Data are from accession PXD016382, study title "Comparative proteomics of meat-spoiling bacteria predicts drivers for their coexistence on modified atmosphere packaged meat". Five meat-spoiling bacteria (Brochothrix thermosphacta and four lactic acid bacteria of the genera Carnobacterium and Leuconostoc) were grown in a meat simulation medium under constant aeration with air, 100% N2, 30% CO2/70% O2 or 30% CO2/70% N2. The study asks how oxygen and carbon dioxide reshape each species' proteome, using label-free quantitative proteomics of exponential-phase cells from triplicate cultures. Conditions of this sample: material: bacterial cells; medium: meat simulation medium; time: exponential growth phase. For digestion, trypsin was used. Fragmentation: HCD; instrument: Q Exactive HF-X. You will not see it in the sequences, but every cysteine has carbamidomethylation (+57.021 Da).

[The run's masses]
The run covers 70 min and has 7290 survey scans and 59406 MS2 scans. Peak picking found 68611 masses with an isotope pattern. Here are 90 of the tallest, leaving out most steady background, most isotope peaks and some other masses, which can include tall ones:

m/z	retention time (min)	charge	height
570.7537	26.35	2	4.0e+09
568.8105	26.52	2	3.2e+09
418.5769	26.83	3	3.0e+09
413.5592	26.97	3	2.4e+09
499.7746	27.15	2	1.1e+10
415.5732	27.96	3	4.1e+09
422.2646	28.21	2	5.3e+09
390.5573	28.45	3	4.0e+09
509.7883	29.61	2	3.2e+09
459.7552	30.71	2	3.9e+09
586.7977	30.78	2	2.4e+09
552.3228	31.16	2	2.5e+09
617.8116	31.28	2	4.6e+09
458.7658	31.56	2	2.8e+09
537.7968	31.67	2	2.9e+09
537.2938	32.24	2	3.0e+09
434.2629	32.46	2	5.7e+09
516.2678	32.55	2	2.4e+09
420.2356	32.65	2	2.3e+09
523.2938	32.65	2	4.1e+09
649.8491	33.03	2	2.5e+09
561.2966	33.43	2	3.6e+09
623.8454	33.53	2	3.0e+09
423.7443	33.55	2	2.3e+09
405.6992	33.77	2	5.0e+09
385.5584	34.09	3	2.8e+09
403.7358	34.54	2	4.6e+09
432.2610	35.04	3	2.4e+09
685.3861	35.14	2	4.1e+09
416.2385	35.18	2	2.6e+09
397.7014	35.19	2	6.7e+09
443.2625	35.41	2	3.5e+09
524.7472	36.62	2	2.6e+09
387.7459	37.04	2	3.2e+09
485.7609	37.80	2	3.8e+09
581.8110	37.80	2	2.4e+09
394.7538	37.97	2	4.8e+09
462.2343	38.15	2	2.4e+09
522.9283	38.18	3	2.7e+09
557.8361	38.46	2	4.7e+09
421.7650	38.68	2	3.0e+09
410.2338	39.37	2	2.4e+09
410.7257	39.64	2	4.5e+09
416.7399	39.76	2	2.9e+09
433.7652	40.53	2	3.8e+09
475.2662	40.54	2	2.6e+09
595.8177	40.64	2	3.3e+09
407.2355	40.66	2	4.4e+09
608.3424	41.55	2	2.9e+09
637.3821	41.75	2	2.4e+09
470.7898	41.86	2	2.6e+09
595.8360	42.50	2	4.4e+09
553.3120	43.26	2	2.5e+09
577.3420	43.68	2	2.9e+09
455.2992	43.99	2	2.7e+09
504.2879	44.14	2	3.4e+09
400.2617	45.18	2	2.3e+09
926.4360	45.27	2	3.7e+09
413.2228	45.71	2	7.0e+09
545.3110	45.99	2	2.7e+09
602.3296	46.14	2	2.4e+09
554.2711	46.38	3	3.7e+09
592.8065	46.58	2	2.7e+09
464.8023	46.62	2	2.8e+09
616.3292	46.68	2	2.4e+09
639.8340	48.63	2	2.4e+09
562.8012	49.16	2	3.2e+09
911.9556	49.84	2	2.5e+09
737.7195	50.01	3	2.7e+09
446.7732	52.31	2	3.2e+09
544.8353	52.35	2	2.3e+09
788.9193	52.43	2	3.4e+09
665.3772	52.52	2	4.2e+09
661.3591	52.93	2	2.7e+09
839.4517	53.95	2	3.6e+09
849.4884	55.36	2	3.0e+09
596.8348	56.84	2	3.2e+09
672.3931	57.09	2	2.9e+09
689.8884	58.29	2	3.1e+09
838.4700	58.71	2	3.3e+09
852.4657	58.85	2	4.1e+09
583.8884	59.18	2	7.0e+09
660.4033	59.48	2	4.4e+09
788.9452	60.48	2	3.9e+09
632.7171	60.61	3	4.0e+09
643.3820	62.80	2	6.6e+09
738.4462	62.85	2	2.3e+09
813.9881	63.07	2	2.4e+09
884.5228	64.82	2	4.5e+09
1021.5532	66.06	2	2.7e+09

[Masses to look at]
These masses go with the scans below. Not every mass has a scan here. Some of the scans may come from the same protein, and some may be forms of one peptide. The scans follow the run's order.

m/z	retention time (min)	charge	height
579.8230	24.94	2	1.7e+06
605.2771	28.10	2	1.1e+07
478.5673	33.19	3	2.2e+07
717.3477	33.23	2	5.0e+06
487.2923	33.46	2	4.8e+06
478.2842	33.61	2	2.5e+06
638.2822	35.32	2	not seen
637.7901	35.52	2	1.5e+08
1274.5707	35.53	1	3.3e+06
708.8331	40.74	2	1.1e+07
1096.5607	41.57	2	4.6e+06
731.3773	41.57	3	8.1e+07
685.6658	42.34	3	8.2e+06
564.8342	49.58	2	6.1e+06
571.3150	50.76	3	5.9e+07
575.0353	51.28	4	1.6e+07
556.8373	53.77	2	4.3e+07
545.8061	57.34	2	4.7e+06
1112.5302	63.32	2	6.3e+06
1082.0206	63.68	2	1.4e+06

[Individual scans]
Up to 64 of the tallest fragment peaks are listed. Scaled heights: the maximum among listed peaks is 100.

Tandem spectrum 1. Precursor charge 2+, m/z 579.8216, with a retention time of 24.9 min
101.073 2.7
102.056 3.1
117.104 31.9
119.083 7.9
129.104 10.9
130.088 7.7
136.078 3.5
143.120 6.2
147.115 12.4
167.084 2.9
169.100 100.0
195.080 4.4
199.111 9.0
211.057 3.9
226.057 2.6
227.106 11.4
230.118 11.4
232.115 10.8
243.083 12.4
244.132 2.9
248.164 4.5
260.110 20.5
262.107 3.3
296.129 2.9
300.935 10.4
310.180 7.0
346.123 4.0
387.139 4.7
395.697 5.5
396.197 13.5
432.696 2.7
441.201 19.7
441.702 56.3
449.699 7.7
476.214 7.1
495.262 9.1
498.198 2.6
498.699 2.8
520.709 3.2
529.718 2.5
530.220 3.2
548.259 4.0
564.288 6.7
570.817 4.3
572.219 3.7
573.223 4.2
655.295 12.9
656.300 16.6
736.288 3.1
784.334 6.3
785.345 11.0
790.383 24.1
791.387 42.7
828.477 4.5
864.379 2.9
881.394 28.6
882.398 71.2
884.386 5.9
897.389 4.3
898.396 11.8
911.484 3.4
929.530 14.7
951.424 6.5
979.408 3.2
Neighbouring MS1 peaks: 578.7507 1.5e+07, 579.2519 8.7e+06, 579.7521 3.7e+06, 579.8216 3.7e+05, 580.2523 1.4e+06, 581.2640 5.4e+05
Identified fragments: y1 +K at 147.115 | y2 +T at 248.164 | y8 at 828.477 | y9 +T at 929.530 | b2 +TQ at 230.118 | b9 at 911.484 | y1-H2O at 129.104 | y1-NH3 at 130.088 | prec-H2O²⁺ at 570.817 | Imm-Q at 101.073
Possible identities:
#1 TQTGNRPGVTK (about even, 60%)
From: Ribosome biogenesis GTPase A (ylqF, A0A1D2LWK7), if the peptide is right

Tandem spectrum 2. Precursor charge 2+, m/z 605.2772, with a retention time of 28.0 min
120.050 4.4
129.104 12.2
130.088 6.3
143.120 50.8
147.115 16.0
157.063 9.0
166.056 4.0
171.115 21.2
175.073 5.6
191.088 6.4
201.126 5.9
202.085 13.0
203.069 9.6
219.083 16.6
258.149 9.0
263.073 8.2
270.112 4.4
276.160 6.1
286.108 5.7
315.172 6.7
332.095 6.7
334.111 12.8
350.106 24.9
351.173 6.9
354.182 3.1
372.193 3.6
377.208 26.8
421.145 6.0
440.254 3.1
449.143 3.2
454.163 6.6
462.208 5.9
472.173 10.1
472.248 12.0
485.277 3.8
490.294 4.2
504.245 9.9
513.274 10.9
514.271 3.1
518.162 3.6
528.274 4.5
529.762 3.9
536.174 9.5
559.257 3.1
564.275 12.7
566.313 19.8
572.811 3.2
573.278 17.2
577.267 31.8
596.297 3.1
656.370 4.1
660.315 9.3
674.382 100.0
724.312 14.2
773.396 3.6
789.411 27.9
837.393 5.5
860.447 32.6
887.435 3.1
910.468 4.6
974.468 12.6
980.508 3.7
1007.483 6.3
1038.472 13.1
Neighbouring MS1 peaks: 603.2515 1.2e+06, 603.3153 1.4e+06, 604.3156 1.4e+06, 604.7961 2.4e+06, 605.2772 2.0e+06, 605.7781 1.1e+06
Identified fragments: y1 +K at 147.115 | y2 +E at 276.160 | y3 +T at 377.208 | y4 +I at 490.294 | y6 +PS at 674.382 | y7 +D at 789.411 | y8 +A at 860.447 | y9 +M[Oxidation] at 1007.483 | y9²⁺ at 504.245 | b2 +SD at 203.069 | b3 +M[Oxidation] at 350.106 | b4 +A at 421.145 | b5 +D at 536.174 | y1-H2O at 129.104 | y1-NH3 at 130.088 | y2-H2O at 258.149 | y6-H2O at 656.370 | y9-CH4SO²⁺ at 472.248 | b3-CH4SO at 286.108 | b3-H2O at 332.095 | b5-CH4SO at 472.173 | b5-H2O at 518.162 | a2 at 175.073 | prec-CH4SO²⁺ at 573.278 | int(M[Oxidation]A-CO) at 191.088 | int(SI) at 201.126 | int(M[Oxidation]A) at 219.083 | int(DM[Oxidation]) at 263.073 | int(DM[Oxidation]A) at 334.111 | int(DM[Oxidation]AD) at 449.143 | int(PSITE) at 528.274
Possible identities:
#1 SDM[Oxidation]ADPSITEK (almost certain, 99%)
From: Ribosome biogenesis GTPase A (ylqF, A0A1D2LWK7)
Likely also present: AVSNIM[Oxidation]PEGM[Oxidation]K (2+, m/z 604.79): b2 at 171.115 | y3 at 351.173 | b4 at 372.193 | b5 at 485.277 | y6 at 724.312 | y7 at 837.393 | y9 at 1038.472

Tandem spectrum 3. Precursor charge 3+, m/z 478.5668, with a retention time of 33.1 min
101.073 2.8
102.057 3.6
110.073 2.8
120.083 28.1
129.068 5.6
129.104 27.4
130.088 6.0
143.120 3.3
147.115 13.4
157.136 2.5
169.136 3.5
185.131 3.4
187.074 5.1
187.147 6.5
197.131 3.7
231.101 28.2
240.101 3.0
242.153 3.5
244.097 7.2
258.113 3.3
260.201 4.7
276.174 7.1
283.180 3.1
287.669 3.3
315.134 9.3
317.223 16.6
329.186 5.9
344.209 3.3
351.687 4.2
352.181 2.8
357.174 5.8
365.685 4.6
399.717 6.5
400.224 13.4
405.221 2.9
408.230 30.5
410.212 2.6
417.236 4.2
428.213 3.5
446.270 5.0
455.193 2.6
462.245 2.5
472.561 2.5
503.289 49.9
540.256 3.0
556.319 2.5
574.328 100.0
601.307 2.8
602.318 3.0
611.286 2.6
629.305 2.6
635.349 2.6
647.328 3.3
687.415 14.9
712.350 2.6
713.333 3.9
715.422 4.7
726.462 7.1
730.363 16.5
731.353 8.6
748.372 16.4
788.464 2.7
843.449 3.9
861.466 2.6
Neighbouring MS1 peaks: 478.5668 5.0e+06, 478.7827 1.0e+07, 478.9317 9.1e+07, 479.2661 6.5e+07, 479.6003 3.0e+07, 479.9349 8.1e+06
Identified fragments: b2 +QL at 242.153 | a1 at 101.073 | prec-H2O³⁺ at 472.561 | Imm-H at 110.073
Possible identities:
#1 QLTDGEHIDYSR (about even, 60%)
From: Ribosome biogenesis GTPase A (ylqF, A0A1D2LWK7), if the peptide is right

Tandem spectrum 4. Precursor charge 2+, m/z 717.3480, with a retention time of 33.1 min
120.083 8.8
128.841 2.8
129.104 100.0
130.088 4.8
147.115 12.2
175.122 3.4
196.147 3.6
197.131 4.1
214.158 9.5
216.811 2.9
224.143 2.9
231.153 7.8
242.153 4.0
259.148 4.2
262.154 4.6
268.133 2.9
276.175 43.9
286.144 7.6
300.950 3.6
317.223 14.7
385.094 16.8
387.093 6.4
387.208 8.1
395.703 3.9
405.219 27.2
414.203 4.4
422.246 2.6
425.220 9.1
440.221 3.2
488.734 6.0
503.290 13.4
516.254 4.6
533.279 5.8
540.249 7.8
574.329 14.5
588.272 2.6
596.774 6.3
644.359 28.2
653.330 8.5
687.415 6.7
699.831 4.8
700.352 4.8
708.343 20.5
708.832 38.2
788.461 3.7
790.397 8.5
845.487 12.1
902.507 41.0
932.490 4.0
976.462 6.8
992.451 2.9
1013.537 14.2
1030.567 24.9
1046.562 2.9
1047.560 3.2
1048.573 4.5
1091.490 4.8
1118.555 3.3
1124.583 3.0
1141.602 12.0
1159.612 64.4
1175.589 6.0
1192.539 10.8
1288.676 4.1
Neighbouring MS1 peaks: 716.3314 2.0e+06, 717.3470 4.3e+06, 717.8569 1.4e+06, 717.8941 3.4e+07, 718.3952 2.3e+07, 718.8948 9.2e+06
Identified fragments: y1 +R at 175.122 | y2 +S at 262.154 | y3 +Y at 425.220 | y4 +D at 540.249 | y5 +I at 653.330 | y6 +H at 790.397 | y6²⁺ at 395.703 | y8 +GE at 976.462 | y8²⁺ at 488.734 | y9 +D at 1091.490 | y10 +T at 1192.539 | y10²⁺ at 596.774 | b2 +QL at 242.153 | b2-H2O at 224.143 | b4-H2O at 440.221 | b9-NH3 at 992.451 | a2 at 214.158 | prec-H2O²⁺ at 708.343 | prec-NH3²⁺ at 708.832
Possible identities:
#1 QLTDGEHIDYSR (almost certain, 99%)
From: Ribosome biogenesis GTPase A (ylqF, A0A1D2LWK7)
Likely also present: FKEQGGTIAGEGIK (2+, m/z 717.89): y1 at 147.115 | b2 at 276.175 | y3 at 317.223 | b3 at 405.219 | y5 at 503.290 | b4 at 533.279 | y6 at 574.329 | y7 at 687.415 | y8 at 788.461 | y9 at 845.487 | y10 at 902.507 | b9 at 932.490 | y11 at 1030.567 | y12 at 1159.612 | b12 at 1175.589 | b13 at 1288.676

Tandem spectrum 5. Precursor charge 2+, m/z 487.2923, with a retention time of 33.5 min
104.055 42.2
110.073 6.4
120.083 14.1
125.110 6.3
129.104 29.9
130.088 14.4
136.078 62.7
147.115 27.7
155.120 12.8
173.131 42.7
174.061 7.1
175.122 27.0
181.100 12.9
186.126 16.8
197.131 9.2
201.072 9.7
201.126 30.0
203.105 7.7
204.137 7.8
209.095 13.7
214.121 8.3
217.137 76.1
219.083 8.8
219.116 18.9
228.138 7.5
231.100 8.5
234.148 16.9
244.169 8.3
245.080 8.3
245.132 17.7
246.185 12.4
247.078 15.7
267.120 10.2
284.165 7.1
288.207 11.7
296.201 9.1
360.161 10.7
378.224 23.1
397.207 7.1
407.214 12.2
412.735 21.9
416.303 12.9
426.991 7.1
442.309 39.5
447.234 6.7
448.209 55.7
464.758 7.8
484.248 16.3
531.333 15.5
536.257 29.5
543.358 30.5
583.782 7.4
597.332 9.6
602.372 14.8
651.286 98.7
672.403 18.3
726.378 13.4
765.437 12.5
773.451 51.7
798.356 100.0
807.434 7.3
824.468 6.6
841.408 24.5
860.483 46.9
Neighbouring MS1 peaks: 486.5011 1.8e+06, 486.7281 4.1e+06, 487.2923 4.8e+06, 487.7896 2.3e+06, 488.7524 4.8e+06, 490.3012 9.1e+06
Identified fragments: y1 +K at 147.115 | y2 +V at 246.185 | y4 +PV at 442.309 | y5 +T at 543.358 | y6 +E at 672.403 | y7 +T at 773.451 | y8 +S at 860.483 | b2 +LS at 201.126 | y1-H2O at 129.104 | y1-NH3 at 130.088 | y7-H2O²⁺ at 378.224 | b3-H2O at 284.165 | a2 at 173.131 | int(PVV) at 296.201
Possible identities:
#1 LSTETPVVK (highly likely, 90%)
From: Cell division protein (gpsB, A0A1D2KLB5)

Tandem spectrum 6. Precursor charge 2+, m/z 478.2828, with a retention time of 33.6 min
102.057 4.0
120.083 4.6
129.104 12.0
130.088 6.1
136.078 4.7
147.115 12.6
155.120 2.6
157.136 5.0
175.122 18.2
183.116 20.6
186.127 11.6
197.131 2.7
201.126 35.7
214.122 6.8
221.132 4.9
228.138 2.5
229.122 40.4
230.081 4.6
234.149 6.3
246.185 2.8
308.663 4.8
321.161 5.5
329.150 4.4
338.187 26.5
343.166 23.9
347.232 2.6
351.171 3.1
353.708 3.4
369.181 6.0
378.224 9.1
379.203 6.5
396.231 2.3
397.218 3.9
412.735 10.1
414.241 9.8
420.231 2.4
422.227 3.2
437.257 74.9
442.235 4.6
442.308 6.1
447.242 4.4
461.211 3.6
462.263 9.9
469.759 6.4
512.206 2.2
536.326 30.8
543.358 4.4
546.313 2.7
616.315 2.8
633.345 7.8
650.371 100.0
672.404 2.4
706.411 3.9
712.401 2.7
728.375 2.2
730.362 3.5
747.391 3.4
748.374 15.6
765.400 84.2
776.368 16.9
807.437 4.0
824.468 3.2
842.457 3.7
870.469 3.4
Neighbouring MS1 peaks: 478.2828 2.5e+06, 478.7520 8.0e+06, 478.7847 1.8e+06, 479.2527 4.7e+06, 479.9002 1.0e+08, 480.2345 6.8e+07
Relative to scan 5, the neutral mass is about 18.02 Da lighter. Shared peaks include that scan's b2, y1, y2, y4, y5 and y6.
Identified fragments: y1 +K at 147.115 | y2 +V at 246.185 | y4 +PV at 442.308 | y5 +T at 543.358 | y6 +E at 672.404 | y7²⁺ +T[Dehydrated] at 378.224 | b2 +LS at 201.126 | y1-H2O at 129.104 | y1-NH3 at 130.088 | y8-H2O at 824.468 | y8-H2O²⁺ at 412.735 | b2-H2O at 183.116 | Imm-E at 102.057
Possible identities:
#1 LST[Dehydrated]ETPVVK (more likely than not, 80%)
From: Cell division protein (gpsB, A0A1D2KLB5), if the peptide is right

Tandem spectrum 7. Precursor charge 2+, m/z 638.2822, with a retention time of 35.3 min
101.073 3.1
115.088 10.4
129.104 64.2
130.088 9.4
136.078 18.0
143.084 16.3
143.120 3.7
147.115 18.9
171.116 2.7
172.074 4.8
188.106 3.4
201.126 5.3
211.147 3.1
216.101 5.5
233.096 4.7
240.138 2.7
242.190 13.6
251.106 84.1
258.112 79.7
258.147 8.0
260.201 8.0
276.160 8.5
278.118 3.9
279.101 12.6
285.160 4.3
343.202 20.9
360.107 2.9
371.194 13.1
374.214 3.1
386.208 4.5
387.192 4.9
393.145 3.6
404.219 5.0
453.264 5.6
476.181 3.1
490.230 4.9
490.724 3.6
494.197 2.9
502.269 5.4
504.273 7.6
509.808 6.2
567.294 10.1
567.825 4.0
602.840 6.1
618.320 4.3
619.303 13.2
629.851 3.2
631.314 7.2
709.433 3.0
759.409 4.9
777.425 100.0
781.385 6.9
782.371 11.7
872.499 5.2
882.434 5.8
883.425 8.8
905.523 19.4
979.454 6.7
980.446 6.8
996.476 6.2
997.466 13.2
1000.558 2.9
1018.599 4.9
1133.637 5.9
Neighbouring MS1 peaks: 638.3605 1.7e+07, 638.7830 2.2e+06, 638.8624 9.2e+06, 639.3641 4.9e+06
Identified fragments: y1 +K at 147.115 | y2 +I at 260.201 | y4 +DE at 504.273 | y5 +N[Deamidated] at 619.303 | y6 +Y at 782.371 | y7 +T at 883.425 | y8 +N at 997.466 | b2 +DY at 279.101 | b3 +N at 393.145 | b4 +T at 494.197 | y1-H2O at 129.104 | y1-NH3 at 130.088 | y2-H2O at 242.190 | y8-H2O at 979.454 | y8-NH3 at 980.446 | y8-H2O²⁺ at 490.230 | y8-NH3²⁺ at 490.724 | b4-H2O at 476.181 | a2 at 251.106 | int(N[Deamidated]DE) at 360.107 | Imm-Y at 136.078
Possible identities:
#1 DYNTYN[Deamidated]DEIK (almost certain, 98%)
From: Cell division protein (gpsB, A0A1D2KLB5)

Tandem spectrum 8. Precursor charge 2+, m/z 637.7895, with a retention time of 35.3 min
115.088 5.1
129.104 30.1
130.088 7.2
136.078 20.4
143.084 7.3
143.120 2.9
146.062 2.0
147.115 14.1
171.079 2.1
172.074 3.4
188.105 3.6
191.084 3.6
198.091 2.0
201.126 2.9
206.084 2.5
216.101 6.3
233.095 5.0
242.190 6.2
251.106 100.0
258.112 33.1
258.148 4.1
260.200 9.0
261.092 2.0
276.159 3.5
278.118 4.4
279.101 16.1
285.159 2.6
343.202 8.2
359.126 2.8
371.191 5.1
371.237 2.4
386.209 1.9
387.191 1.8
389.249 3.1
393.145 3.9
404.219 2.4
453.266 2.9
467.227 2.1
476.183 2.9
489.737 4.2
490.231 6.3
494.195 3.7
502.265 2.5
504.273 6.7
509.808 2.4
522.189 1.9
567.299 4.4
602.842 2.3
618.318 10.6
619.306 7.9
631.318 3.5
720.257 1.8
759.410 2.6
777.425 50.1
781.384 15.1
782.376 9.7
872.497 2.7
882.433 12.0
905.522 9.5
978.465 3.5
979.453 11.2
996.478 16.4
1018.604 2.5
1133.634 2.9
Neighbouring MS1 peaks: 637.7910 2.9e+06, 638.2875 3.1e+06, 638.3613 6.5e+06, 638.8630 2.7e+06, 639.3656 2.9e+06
Against scan 7, this peptide measures about 0.99 Da lighter. Shared peaks include that scan's b2, b3, b4, y1, y2 and y4. Moved by the same mass: scan 7's y5 to 618.318, y6 to 781.384, y7 to 882.433, y8 to 996.478.
Identified fragments: y1 +K at 147.115 | y2 +I at 260.200 | y3 +E at 389.249 | y4 +D at 504.273 | y5 +N at 618.318 | y6 +Y at 781.384 | y7 +T at 882.433 | y8 +N at 996.478 | b2 +DY at 279.101 | b3 +N at 393.145 | b4 +T at 494.195 | y1-H2O at 129.104 | y1-NH3 at 130.088 | y2-H2O at 242.190 | y3-H2O at 371.237 | y8-H2O at 978.465 | y8-NH3 at 979.453 | y8-H2O²⁺ at 489.737 | y8-NH3²⁺ at 490.231 | b2-H2O at 261.092 | b4-H2O at 476.183 | a2 at 251.106 | int(NT-CO) at 188.105 | int(NT-H2O) at 198.091 | int(NT) at 216.101 | int(YN) at 278.118 | int(NDE) at 359.126 | int(YNDE) at 522.189 | Imm-Y at 136.078
Possible identities:
#1 DYNTYNDEIK (almost certain, 99%)
From: Cell division protein (gpsB, A0A1D2KLB5)
Likely also present: AADLKPLYQEK (2+, m/z 638.36): b2 at 143.084 | b3 at 258.112 | y2 at 276.159 | y3 at 404.219 | y6 at 777.425 | b8 at 872.497 | y7 at 905.522 | y8 at 1018.604 | y9 at 1133.634

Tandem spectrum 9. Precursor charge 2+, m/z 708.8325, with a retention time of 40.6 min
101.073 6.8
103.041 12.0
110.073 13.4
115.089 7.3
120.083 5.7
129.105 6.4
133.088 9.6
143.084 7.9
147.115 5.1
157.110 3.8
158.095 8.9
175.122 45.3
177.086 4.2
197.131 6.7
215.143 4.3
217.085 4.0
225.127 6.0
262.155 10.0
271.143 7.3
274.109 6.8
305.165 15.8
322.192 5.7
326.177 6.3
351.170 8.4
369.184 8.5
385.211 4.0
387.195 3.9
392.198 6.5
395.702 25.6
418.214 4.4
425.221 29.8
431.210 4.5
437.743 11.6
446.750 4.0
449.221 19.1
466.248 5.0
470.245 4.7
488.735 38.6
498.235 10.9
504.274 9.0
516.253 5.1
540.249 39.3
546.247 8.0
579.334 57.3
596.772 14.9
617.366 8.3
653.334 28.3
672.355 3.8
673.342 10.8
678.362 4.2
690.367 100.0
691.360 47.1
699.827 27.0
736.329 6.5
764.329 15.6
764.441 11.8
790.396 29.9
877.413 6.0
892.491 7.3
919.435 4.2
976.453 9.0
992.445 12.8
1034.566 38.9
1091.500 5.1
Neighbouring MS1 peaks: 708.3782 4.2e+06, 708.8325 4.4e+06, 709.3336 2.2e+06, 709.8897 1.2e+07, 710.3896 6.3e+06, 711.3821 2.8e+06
Compared with scan 4, the neutral mass is about 17.03 Da lighter. Shared peaks include scan 4's y4, y5, y6, y6²⁺, y8, y8²⁺, y9 and y10²⁺. Shifted by that mass: scan 4's b2 to 225.127.
Identified fragments: y1 +R at 175.122 | y2 +S at 262.155 | y3 +Y at 425.221 | y4 +D at 540.249 | y5 +I at 653.334 | y6 +H at 790.396 | y6²⁺ at 395.702 | y7 +E at 919.435 | y8 +G at 976.453 | y8²⁺ at 488.735 | y9 +D at 1091.500 | y9²⁺ at 546.247 | y10²⁺ +T at 596.772 | b2 +[Gln->pyro-Glu]-QL at 225.127 | b3 +T at 326.177 | b7 at 764.329 | b8 +I at 877.413 | b9 +D at 992.445 | y1-H2O at 157.110 | y1-NH3 at 158.095 | a2 at 197.131 | prec-H2O²⁺ at 699.827 | int(LT) at 215.143 | int(TD) at 217.085 | int(TDG) at 274.109 | int(LTDG) at 387.195 | Imm-Q at 101.073 | Imm-H at 110.073
Possible identities:
#1 [Gln->pyro-Glu]-QLTDGEHIDYSR (almost certain, 99%)
From: Ribosome biogenesis GTPase A (ylqF, A0A1D2LWK7)

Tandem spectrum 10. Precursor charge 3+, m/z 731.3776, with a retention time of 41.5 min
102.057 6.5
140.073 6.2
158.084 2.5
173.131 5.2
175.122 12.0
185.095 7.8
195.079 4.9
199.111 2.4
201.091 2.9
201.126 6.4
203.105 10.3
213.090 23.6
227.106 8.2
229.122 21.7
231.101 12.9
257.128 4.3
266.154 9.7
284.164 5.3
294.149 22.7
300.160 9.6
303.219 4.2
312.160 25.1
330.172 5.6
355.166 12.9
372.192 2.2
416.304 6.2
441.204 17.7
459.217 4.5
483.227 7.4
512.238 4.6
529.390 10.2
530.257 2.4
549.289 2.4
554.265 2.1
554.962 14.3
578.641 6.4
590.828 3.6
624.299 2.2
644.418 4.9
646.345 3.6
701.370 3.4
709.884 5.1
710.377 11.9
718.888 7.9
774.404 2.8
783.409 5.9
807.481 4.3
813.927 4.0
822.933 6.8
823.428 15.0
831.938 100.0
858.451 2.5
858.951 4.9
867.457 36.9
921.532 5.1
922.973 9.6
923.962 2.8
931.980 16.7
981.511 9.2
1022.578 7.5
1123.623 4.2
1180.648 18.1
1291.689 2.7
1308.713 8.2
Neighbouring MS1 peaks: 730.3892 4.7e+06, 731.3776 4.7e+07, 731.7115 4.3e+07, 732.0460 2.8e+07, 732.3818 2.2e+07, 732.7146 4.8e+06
Identified fragments: y1 +R at 175.122 | y2 +K at 303.219 | y3 +L at 416.304 | y4 +I at 529.390 | y5 +D at 644.418 | y6 +Y at 807.481 | y7 +N at 921.532 | y8 +T at 1022.578 | y9 +T at 1123.623 | y10 +G at 1180.648 | y10²⁺ at 590.828 | y11 +Q at 1308.713 | y12²⁺ +Q at 718.888 | y13²⁺ +E at 783.409 | y14²⁺ +P at 831.938 | y15²⁺ +A at 867.457 | y16²⁺ +E at 931.980 | y17²⁺ +V at 981.511 | b2 +ET at 231.101 | b3 +V at 330.172 | b4 +E at 459.217 | b5 +A at 530.257 | y11-NH3 at 1291.689 | y11-NH3²⁺ at 646.345 | y12-H2O²⁺ at 709.884 | y12-NH3²⁺ at 710.377 | y13-H2O²⁺ at 774.404 | y14-H2O²⁺ at 822.933 | y14-NH3²⁺ at 823.428 | y15-H2O²⁺ at 858.451 | y15-NH3²⁺ at 858.951 | y16-H2O²⁺ at 922.973 | b2-H2O at 213.090 | b3-H2O at 312.160 | b4-H2O at 441.204 | b5-H2O at 512.238 | a1 at 102.057 | a2 at 203.105 | int(TV-CO) at 173.131 | int(PE-CO) at 199.111 | int(EA) at 201.091 | int(TV) at 201.126 | int(PE) at 227.106 | int(VE) at 229.122 | int(QQ) at 257.128 | int(VEA) at 300.160 | int(PEQ) at 355.166 | int(PEQQ) at 483.227
Possible identities:
#1 ETVEAPEQQGTTNYDILKR (almost certain, 99%)
From: Cell division protein (gpsB, A0A1D2KLB5)

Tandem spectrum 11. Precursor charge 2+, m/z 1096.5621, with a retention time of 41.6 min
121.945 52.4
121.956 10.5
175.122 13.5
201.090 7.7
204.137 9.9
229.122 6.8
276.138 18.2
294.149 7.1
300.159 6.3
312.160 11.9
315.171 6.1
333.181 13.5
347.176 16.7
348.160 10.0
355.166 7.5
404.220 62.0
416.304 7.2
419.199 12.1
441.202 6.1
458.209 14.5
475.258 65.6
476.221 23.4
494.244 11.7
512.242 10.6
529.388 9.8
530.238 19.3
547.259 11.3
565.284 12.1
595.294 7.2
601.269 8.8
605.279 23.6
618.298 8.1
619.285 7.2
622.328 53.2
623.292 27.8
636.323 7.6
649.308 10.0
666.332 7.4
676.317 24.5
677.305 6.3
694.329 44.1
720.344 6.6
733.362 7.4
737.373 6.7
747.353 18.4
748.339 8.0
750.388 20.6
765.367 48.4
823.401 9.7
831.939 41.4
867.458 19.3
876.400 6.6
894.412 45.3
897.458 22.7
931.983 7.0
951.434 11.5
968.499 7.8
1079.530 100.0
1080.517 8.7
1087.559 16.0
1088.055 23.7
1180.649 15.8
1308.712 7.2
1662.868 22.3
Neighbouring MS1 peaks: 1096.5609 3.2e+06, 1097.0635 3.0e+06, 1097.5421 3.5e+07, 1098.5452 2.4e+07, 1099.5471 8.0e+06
Same neutral mass as scan 10, at another charge and at about the same time. The peaks in common include that scan's y1, y3, y4, y10, y11, y14²⁺, y15²⁺ and y16²⁺.
Identified fragments: y1 +R at 175.122 | y3 +LK at 416.304 | y4 +I at 529.388 | y10 at 1180.649 | y11 +Q at 1308.712 | y14 +PEQ at 1662.868 | y14²⁺ at 831.939 | y15²⁺ +A at 867.458 | y16²⁺ +E at 931.983 | b3-H2O at 312.160 | b4-H2O at 441.202 | b5-H2O at 512.242 | prec-H2O²⁺ at 1087.559 | prec-NH3²⁺ at 1088.055
Possible identities:
#1 ETVEAPEQQGTTNYDILKR (highly likely, 90%)
From: Cell division protein (gpsB, A0A1D2KLB5)

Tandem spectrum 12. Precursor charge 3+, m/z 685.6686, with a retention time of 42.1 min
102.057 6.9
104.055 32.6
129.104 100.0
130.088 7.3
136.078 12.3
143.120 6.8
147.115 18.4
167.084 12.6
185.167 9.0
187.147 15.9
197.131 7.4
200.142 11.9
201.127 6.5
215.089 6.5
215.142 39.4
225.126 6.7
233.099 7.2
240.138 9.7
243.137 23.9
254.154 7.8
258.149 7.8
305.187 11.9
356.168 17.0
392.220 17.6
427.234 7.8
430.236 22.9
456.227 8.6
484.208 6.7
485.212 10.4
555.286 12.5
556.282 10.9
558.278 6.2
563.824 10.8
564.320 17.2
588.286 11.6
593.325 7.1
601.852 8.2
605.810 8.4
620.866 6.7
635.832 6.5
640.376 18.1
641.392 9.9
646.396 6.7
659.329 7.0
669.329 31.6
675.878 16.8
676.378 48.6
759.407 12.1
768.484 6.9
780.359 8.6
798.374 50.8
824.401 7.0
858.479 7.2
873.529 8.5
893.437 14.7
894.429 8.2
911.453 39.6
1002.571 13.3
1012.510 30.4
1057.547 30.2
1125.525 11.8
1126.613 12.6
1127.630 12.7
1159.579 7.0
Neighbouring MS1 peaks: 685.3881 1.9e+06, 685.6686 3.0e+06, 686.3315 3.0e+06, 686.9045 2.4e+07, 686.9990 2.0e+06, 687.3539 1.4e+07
Identified fragments: -
Possible identities: no confident match

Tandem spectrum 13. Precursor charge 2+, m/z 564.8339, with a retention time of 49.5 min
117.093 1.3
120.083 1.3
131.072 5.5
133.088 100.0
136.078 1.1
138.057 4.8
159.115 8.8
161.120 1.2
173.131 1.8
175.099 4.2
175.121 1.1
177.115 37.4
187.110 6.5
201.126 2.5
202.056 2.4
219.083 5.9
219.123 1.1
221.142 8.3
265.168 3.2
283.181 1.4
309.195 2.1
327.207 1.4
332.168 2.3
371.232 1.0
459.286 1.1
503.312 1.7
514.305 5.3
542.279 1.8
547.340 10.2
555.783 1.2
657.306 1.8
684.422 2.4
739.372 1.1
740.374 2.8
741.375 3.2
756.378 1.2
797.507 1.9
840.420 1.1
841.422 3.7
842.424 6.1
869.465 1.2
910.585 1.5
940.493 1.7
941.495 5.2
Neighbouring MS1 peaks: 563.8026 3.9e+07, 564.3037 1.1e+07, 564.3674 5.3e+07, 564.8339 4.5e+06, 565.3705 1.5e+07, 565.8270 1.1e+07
Identified fragments: y5 at 514.305 | y9 at 910.585 | b2 +AM[Oxidation] at 219.083 | b3 +I at 332.168 | y2-NH3 at 187.110
Possible identities:
#1 AM[Oxidation]ILGIPNVGK (highly likely, 90%)
From: Ribosome biogenesis GTPase A (ylqF, A0A1D2LWK7)

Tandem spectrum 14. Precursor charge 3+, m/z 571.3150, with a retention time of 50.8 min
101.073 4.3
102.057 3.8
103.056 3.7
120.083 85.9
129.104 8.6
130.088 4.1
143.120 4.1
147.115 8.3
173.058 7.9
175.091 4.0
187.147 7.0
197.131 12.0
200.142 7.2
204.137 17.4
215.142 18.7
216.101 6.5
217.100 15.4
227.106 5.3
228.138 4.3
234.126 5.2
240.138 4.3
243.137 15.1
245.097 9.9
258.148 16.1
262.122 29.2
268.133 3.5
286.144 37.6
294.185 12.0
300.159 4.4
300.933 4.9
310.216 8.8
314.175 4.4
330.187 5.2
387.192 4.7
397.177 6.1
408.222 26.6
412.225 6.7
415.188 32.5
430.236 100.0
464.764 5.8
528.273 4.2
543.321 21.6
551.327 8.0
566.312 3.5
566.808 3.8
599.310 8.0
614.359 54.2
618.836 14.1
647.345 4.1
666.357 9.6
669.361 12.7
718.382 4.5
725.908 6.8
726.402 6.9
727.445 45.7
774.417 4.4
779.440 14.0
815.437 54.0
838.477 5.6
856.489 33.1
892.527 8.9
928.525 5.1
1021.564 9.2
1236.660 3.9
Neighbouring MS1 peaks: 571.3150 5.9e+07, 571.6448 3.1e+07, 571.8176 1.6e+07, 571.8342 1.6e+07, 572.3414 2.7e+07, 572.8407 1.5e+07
Identified fragments: y1 +K at 147.115 | y2 +F at 294.185 | y4 +KE at 551.327 | y5 +D at 666.357 | y6 +L at 779.440 | y7 +I at 892.527 | y8 +E at 1021.564 | y10 +SQ at 1236.660 | y10²⁺ at 618.836 | y11²⁺ +T at 669.361 | y12²⁺ +L at 725.908 | b2 +FN at 262.122 | y1-H2O at 129.104 | y1-NH3 at 130.088 | y9-H2O²⁺ at 566.312 | y9-NH3²⁺ at 566.808 | y13-NH3²⁺ at 774.417 | b2-NH3 at 245.097 | a2 at 234.126 | int(LTSQ) at 430.236 | Imm-Q at 101.073 | Imm-E at 102.057 | Imm-F at 120.083
Possible identities:
#1 FNLTSQEILDKEFK (highly likely, 90%)
From: Cell division protein (gpsB, A0A1D2KLB5)

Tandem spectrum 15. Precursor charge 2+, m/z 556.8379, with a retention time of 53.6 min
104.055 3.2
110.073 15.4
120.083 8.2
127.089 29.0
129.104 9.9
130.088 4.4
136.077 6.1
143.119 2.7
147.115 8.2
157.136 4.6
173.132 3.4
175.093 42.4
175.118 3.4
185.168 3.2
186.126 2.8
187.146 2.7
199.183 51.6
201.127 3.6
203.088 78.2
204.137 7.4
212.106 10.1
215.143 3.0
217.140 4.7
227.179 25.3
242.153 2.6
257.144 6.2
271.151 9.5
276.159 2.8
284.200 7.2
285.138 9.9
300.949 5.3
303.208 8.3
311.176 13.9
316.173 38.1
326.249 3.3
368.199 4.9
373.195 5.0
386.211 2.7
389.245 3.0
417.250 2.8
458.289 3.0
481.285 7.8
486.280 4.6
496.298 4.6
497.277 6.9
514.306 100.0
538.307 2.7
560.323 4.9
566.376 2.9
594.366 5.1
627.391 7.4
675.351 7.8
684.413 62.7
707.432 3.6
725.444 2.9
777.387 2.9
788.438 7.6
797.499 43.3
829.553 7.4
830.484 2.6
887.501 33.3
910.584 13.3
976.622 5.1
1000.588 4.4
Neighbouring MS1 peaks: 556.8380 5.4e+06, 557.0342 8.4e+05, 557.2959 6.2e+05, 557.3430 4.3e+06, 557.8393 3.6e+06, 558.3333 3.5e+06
Compared with scan 13, the neutral mass is about 15.99 Da lighter. Shared peaks include that scan's y5 and y9. Shifted by that mass: scan 13's b2 to 203.088, b3 to 316.173.
Identified fragments: y1 +K at 147.115 | y2 +G at 204.137 | y3 +V at 303.208 | y4 +N at 417.250 | y5 +P at 514.306 | y6 +I at 627.391 | y7 +G at 684.413 | y8 +L at 797.499 | y9 +I at 910.584 | b2 +AM at 203.088 | b3 +I at 316.173 | b5 +LG at 486.280 | y1-H2O at 129.104 | y1-NH3 at 130.088 | y2-H2O at 186.126 | y5-NH3 at 497.277 | a2 at 175.093 | a5 at 458.289 | int(IL-CO) at 199.183 | int(PN) at 212.106 | int(IL) at 227.179 | int(ILG) at 284.200 | int(PNV) at 311.176 | int(PNVG) at 368.199 | Imm-M at 104.055
Possible identities:
#1 AMILGIPNVGK (almost certain, 99%)
From: Ribosome biogenesis GTPase A (ylqF, A0A1D2LWK7)

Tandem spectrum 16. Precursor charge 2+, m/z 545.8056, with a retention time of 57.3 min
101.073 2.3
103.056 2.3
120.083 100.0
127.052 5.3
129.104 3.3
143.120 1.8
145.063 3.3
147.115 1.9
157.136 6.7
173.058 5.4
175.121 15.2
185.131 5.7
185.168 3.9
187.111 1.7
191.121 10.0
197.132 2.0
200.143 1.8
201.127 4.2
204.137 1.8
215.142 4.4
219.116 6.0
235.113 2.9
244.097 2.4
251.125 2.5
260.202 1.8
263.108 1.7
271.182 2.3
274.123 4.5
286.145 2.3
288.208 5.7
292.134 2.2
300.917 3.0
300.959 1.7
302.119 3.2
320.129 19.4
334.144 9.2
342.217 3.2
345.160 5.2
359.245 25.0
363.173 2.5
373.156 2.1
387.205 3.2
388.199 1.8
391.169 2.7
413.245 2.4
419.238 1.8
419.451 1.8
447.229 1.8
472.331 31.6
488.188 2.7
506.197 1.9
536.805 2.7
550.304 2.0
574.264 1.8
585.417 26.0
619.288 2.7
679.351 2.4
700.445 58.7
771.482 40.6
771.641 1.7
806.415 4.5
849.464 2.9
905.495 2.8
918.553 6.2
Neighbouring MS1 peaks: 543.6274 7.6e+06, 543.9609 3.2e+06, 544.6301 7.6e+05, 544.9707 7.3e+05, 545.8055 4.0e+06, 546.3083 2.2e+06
Identified fragments: y1 +R at 175.121 | y2 +I at 288.208 | y3 +A at 359.245 | y4 +I at 472.331 | y5 +L at 585.417 | y6 +D at 700.445 | y7 +A at 771.482 | y8 +F at 918.553 | b2 +GD at 173.058 | b3 +F at 320.129 | b4 +A at 391.169 | b5 +D at 506.197 | b6 +L at 619.288 | y2-NH3 at 271.182 | y3-NH3 at 342.217 | b3-H2O at 302.119 | b4-H2O at 373.156 | b5-H2O at 488.188 | a2 at 145.063 | a3 at 292.134 | a4 at 363.173 | prec-H2O²⁺ at 536.805 | int(IA-CO) at 157.136 | int(IA) at 185.131 | int(FA-CO) at 191.121 | int(FA) at 219.116 | int(DF-CO) at 235.113 | int(DF) at 263.108 | int(DFA) at 334.144 | int(FADL) at 447.229 | Imm-F at 120.083
Possible identities:
#1 GDFADLIAIR (almost certain, 99%)
From: indole-3-glycerol-phosphate synthase (CNY62_01185, A0A1D2LUD4)
Likely also present: ELGLELFDR (2+, m/z 546.30): b4 at 413.245 | y4 at 550.304 | y5 at 679.351 | y7 at 849.464

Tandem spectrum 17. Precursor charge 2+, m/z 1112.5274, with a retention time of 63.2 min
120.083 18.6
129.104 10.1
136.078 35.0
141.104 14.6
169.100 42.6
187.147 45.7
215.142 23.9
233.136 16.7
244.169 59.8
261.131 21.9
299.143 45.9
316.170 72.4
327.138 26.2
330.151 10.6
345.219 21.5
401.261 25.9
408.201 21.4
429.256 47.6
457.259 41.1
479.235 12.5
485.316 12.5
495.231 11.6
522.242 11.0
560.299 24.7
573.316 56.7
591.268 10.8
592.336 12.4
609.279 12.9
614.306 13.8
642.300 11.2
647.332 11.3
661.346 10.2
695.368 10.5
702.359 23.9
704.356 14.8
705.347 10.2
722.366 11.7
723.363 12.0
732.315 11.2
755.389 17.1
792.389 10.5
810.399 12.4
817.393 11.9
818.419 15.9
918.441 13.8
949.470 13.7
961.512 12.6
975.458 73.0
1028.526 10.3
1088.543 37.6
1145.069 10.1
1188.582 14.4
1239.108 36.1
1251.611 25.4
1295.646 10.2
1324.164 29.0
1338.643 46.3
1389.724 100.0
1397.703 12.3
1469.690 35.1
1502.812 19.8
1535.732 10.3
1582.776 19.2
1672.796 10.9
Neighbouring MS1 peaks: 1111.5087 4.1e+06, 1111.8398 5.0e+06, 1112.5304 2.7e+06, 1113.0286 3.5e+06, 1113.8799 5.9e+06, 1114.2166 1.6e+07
Identified fragments: y2 +PK at 244.169 | y3 +T at 345.219 | y5 +PM at 573.316 | y6 +E at 702.359 | y7 +D at 817.393 | y8 +T at 918.441 | y9 +G at 975.458 | y10 +L at 1088.543 | y11 +Y at 1251.611 | y12 +S at 1338.643 | y13 +M at 1469.690 | y14 +L at 1582.776 | y17²⁺ +PAF at 949.470 | b2 +YY at 327.138 | b4 +PA at 495.231 | b5 +F at 642.300 | b6 +L at 755.389 | y1-H2O at 129.104 | a2 at 299.143 | a5 at 614.306 | int(PAF) at 316.170 | int(PMT) at 330.151 | int(PAFL) at 429.256 | int(YPAF) at 479.235 | int(PAFLM) at 560.299 | int(PAFLMS) at 647.332 | Imm-F at 120.083 | Imm-Y at 136.078
Possible identities:
#1 YYPAFLMSYLGTDEPMTPK (highly likely, 90%)
From: Ribosome biogenesis GTPase A (ylqF, A0A1D2LWK7)
Likely also present: M[Oxidation]IFNSILPPSFPYLNEPTK (2+, m/z 1112.59): b2 at 261.131 | b3 at 408.201 | b5 at 609.279 | b6 at 722.366 | y8 at 961.512 | y12 at 1389.724 | y13 at 1502.812

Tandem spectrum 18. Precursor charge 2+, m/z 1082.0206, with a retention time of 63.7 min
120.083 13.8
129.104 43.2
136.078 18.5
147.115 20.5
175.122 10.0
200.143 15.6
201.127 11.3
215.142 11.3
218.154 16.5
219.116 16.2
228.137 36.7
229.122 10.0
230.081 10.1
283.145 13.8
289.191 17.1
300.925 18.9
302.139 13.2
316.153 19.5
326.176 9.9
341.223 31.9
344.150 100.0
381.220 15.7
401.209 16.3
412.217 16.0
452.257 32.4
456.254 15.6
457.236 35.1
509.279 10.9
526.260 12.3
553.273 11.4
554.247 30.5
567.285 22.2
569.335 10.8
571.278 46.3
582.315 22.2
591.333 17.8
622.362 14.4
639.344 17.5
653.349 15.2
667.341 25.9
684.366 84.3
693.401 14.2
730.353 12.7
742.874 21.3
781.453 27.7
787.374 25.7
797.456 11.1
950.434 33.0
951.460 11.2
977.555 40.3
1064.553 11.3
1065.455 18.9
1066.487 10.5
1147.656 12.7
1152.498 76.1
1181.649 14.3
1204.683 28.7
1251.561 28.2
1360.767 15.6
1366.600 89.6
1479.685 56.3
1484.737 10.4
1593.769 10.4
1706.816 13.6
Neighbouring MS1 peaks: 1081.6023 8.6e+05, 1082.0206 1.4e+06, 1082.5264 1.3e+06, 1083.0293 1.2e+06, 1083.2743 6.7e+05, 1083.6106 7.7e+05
Identified fragments: y1 +K at 147.115 | y2 +A at 218.154 | y3 +A at 289.191 | y4 +Y at 452.257 | y5 +D at 567.285 | y6 +Y at 730.353 | y7 +G at 787.374 | y8 +Y at 950.434 | y10 +SD at 1152.498 | y11 +V at 1251.561 | y12 +D at 1366.600 | y13 +I at 1479.685 | y15 +NL at 1706.816 | b3 +DDI at 344.150 | b4 +L at 457.236 | b5 +N at 571.278 | b6 +L at 684.366 | b7 +I at 797.456 | y1-H2O at 129.104 | y2-H2O at 200.143 | y2-NH3 at 201.127 | b5-H2O at 553.273 | b6-NH3 at 667.341 | a3 at 316.153 | int(LN) at 228.137 | int(DI) at 229.122 | int(DVS) at 302.139 | int(ILN) at 341.223 | int(DILN) at 456.254 | Imm-Y at 136.078
Possible identities:
#1 DDILNLIDVSDYGYDYAAK (highly likely, 90%)
From: Ribosome biogenesis GTPase A (ylqF, A0A1D2LWK7)

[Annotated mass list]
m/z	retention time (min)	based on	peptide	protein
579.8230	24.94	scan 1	TQTGNRPGVTK (uncertain)	ylqF, if the peptide is right
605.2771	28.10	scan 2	SDM[Oxidation]ADPSITEK	ylqF
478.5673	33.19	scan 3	QLTDGEHIDYSR (uncertain)	ylqF, if the peptide is right
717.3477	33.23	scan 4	QLTDGEHIDYSR	ylqF
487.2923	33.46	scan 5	LSTETPVVK	gpsB
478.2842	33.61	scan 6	LST[Dehydrated]ETPVVK (uncertain)	gpsB, if the peptide is right
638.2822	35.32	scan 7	DYNTYN[Deamidated]DEIK	gpsB
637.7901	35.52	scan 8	DYNTYNDEIK	gpsB
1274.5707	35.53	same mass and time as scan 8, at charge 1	DYNTYNDEIK	gpsB
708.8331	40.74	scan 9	[Gln->pyro-Glu]-QLTDGEHIDYSR	ylqF
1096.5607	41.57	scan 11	ETVEAPEQQGTTNYDILKR	gpsB
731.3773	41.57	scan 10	ETVEAPEQQGTTNYDILKR	gpsB
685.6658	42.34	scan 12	no label	-
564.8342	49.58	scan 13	AM[Oxidation]ILGIPNVGK	ylqF
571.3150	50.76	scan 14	FNLTSQEILDKEFK	gpsB
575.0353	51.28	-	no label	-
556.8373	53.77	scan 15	AMILGIPNVGK	ylqF
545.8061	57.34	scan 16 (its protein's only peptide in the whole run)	GDFADLIAIR	indole-3-glycerol-phosphate synthase (A0A1D2LUD4) (rests on one peptide)
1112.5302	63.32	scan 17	YYPAFLMSYLGTDEPMTPK	ylqF
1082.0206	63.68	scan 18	DDILNLIDVSDYGYDYAAK	ylqF

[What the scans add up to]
- Scans 2, 4, 9, 13, 15, 17 and 18: 5 peptides of Ribosome biogenesis GTPase A (ylqF, A0A1D2LWK7). These scans cover residues 60-70, 123-133, 197-234 and 245-256 of its 298 residues. Scans 1 and 3 may belong here too.
- Scans 5, 7, 8, 10, 11 and 14: 4 peptides of Cell division protein (gpsB, A0A1D2KLB5). These scans cover residues 6-19, 40-49 and 62-89 of its 104 residues. Scan 6 may belong here too.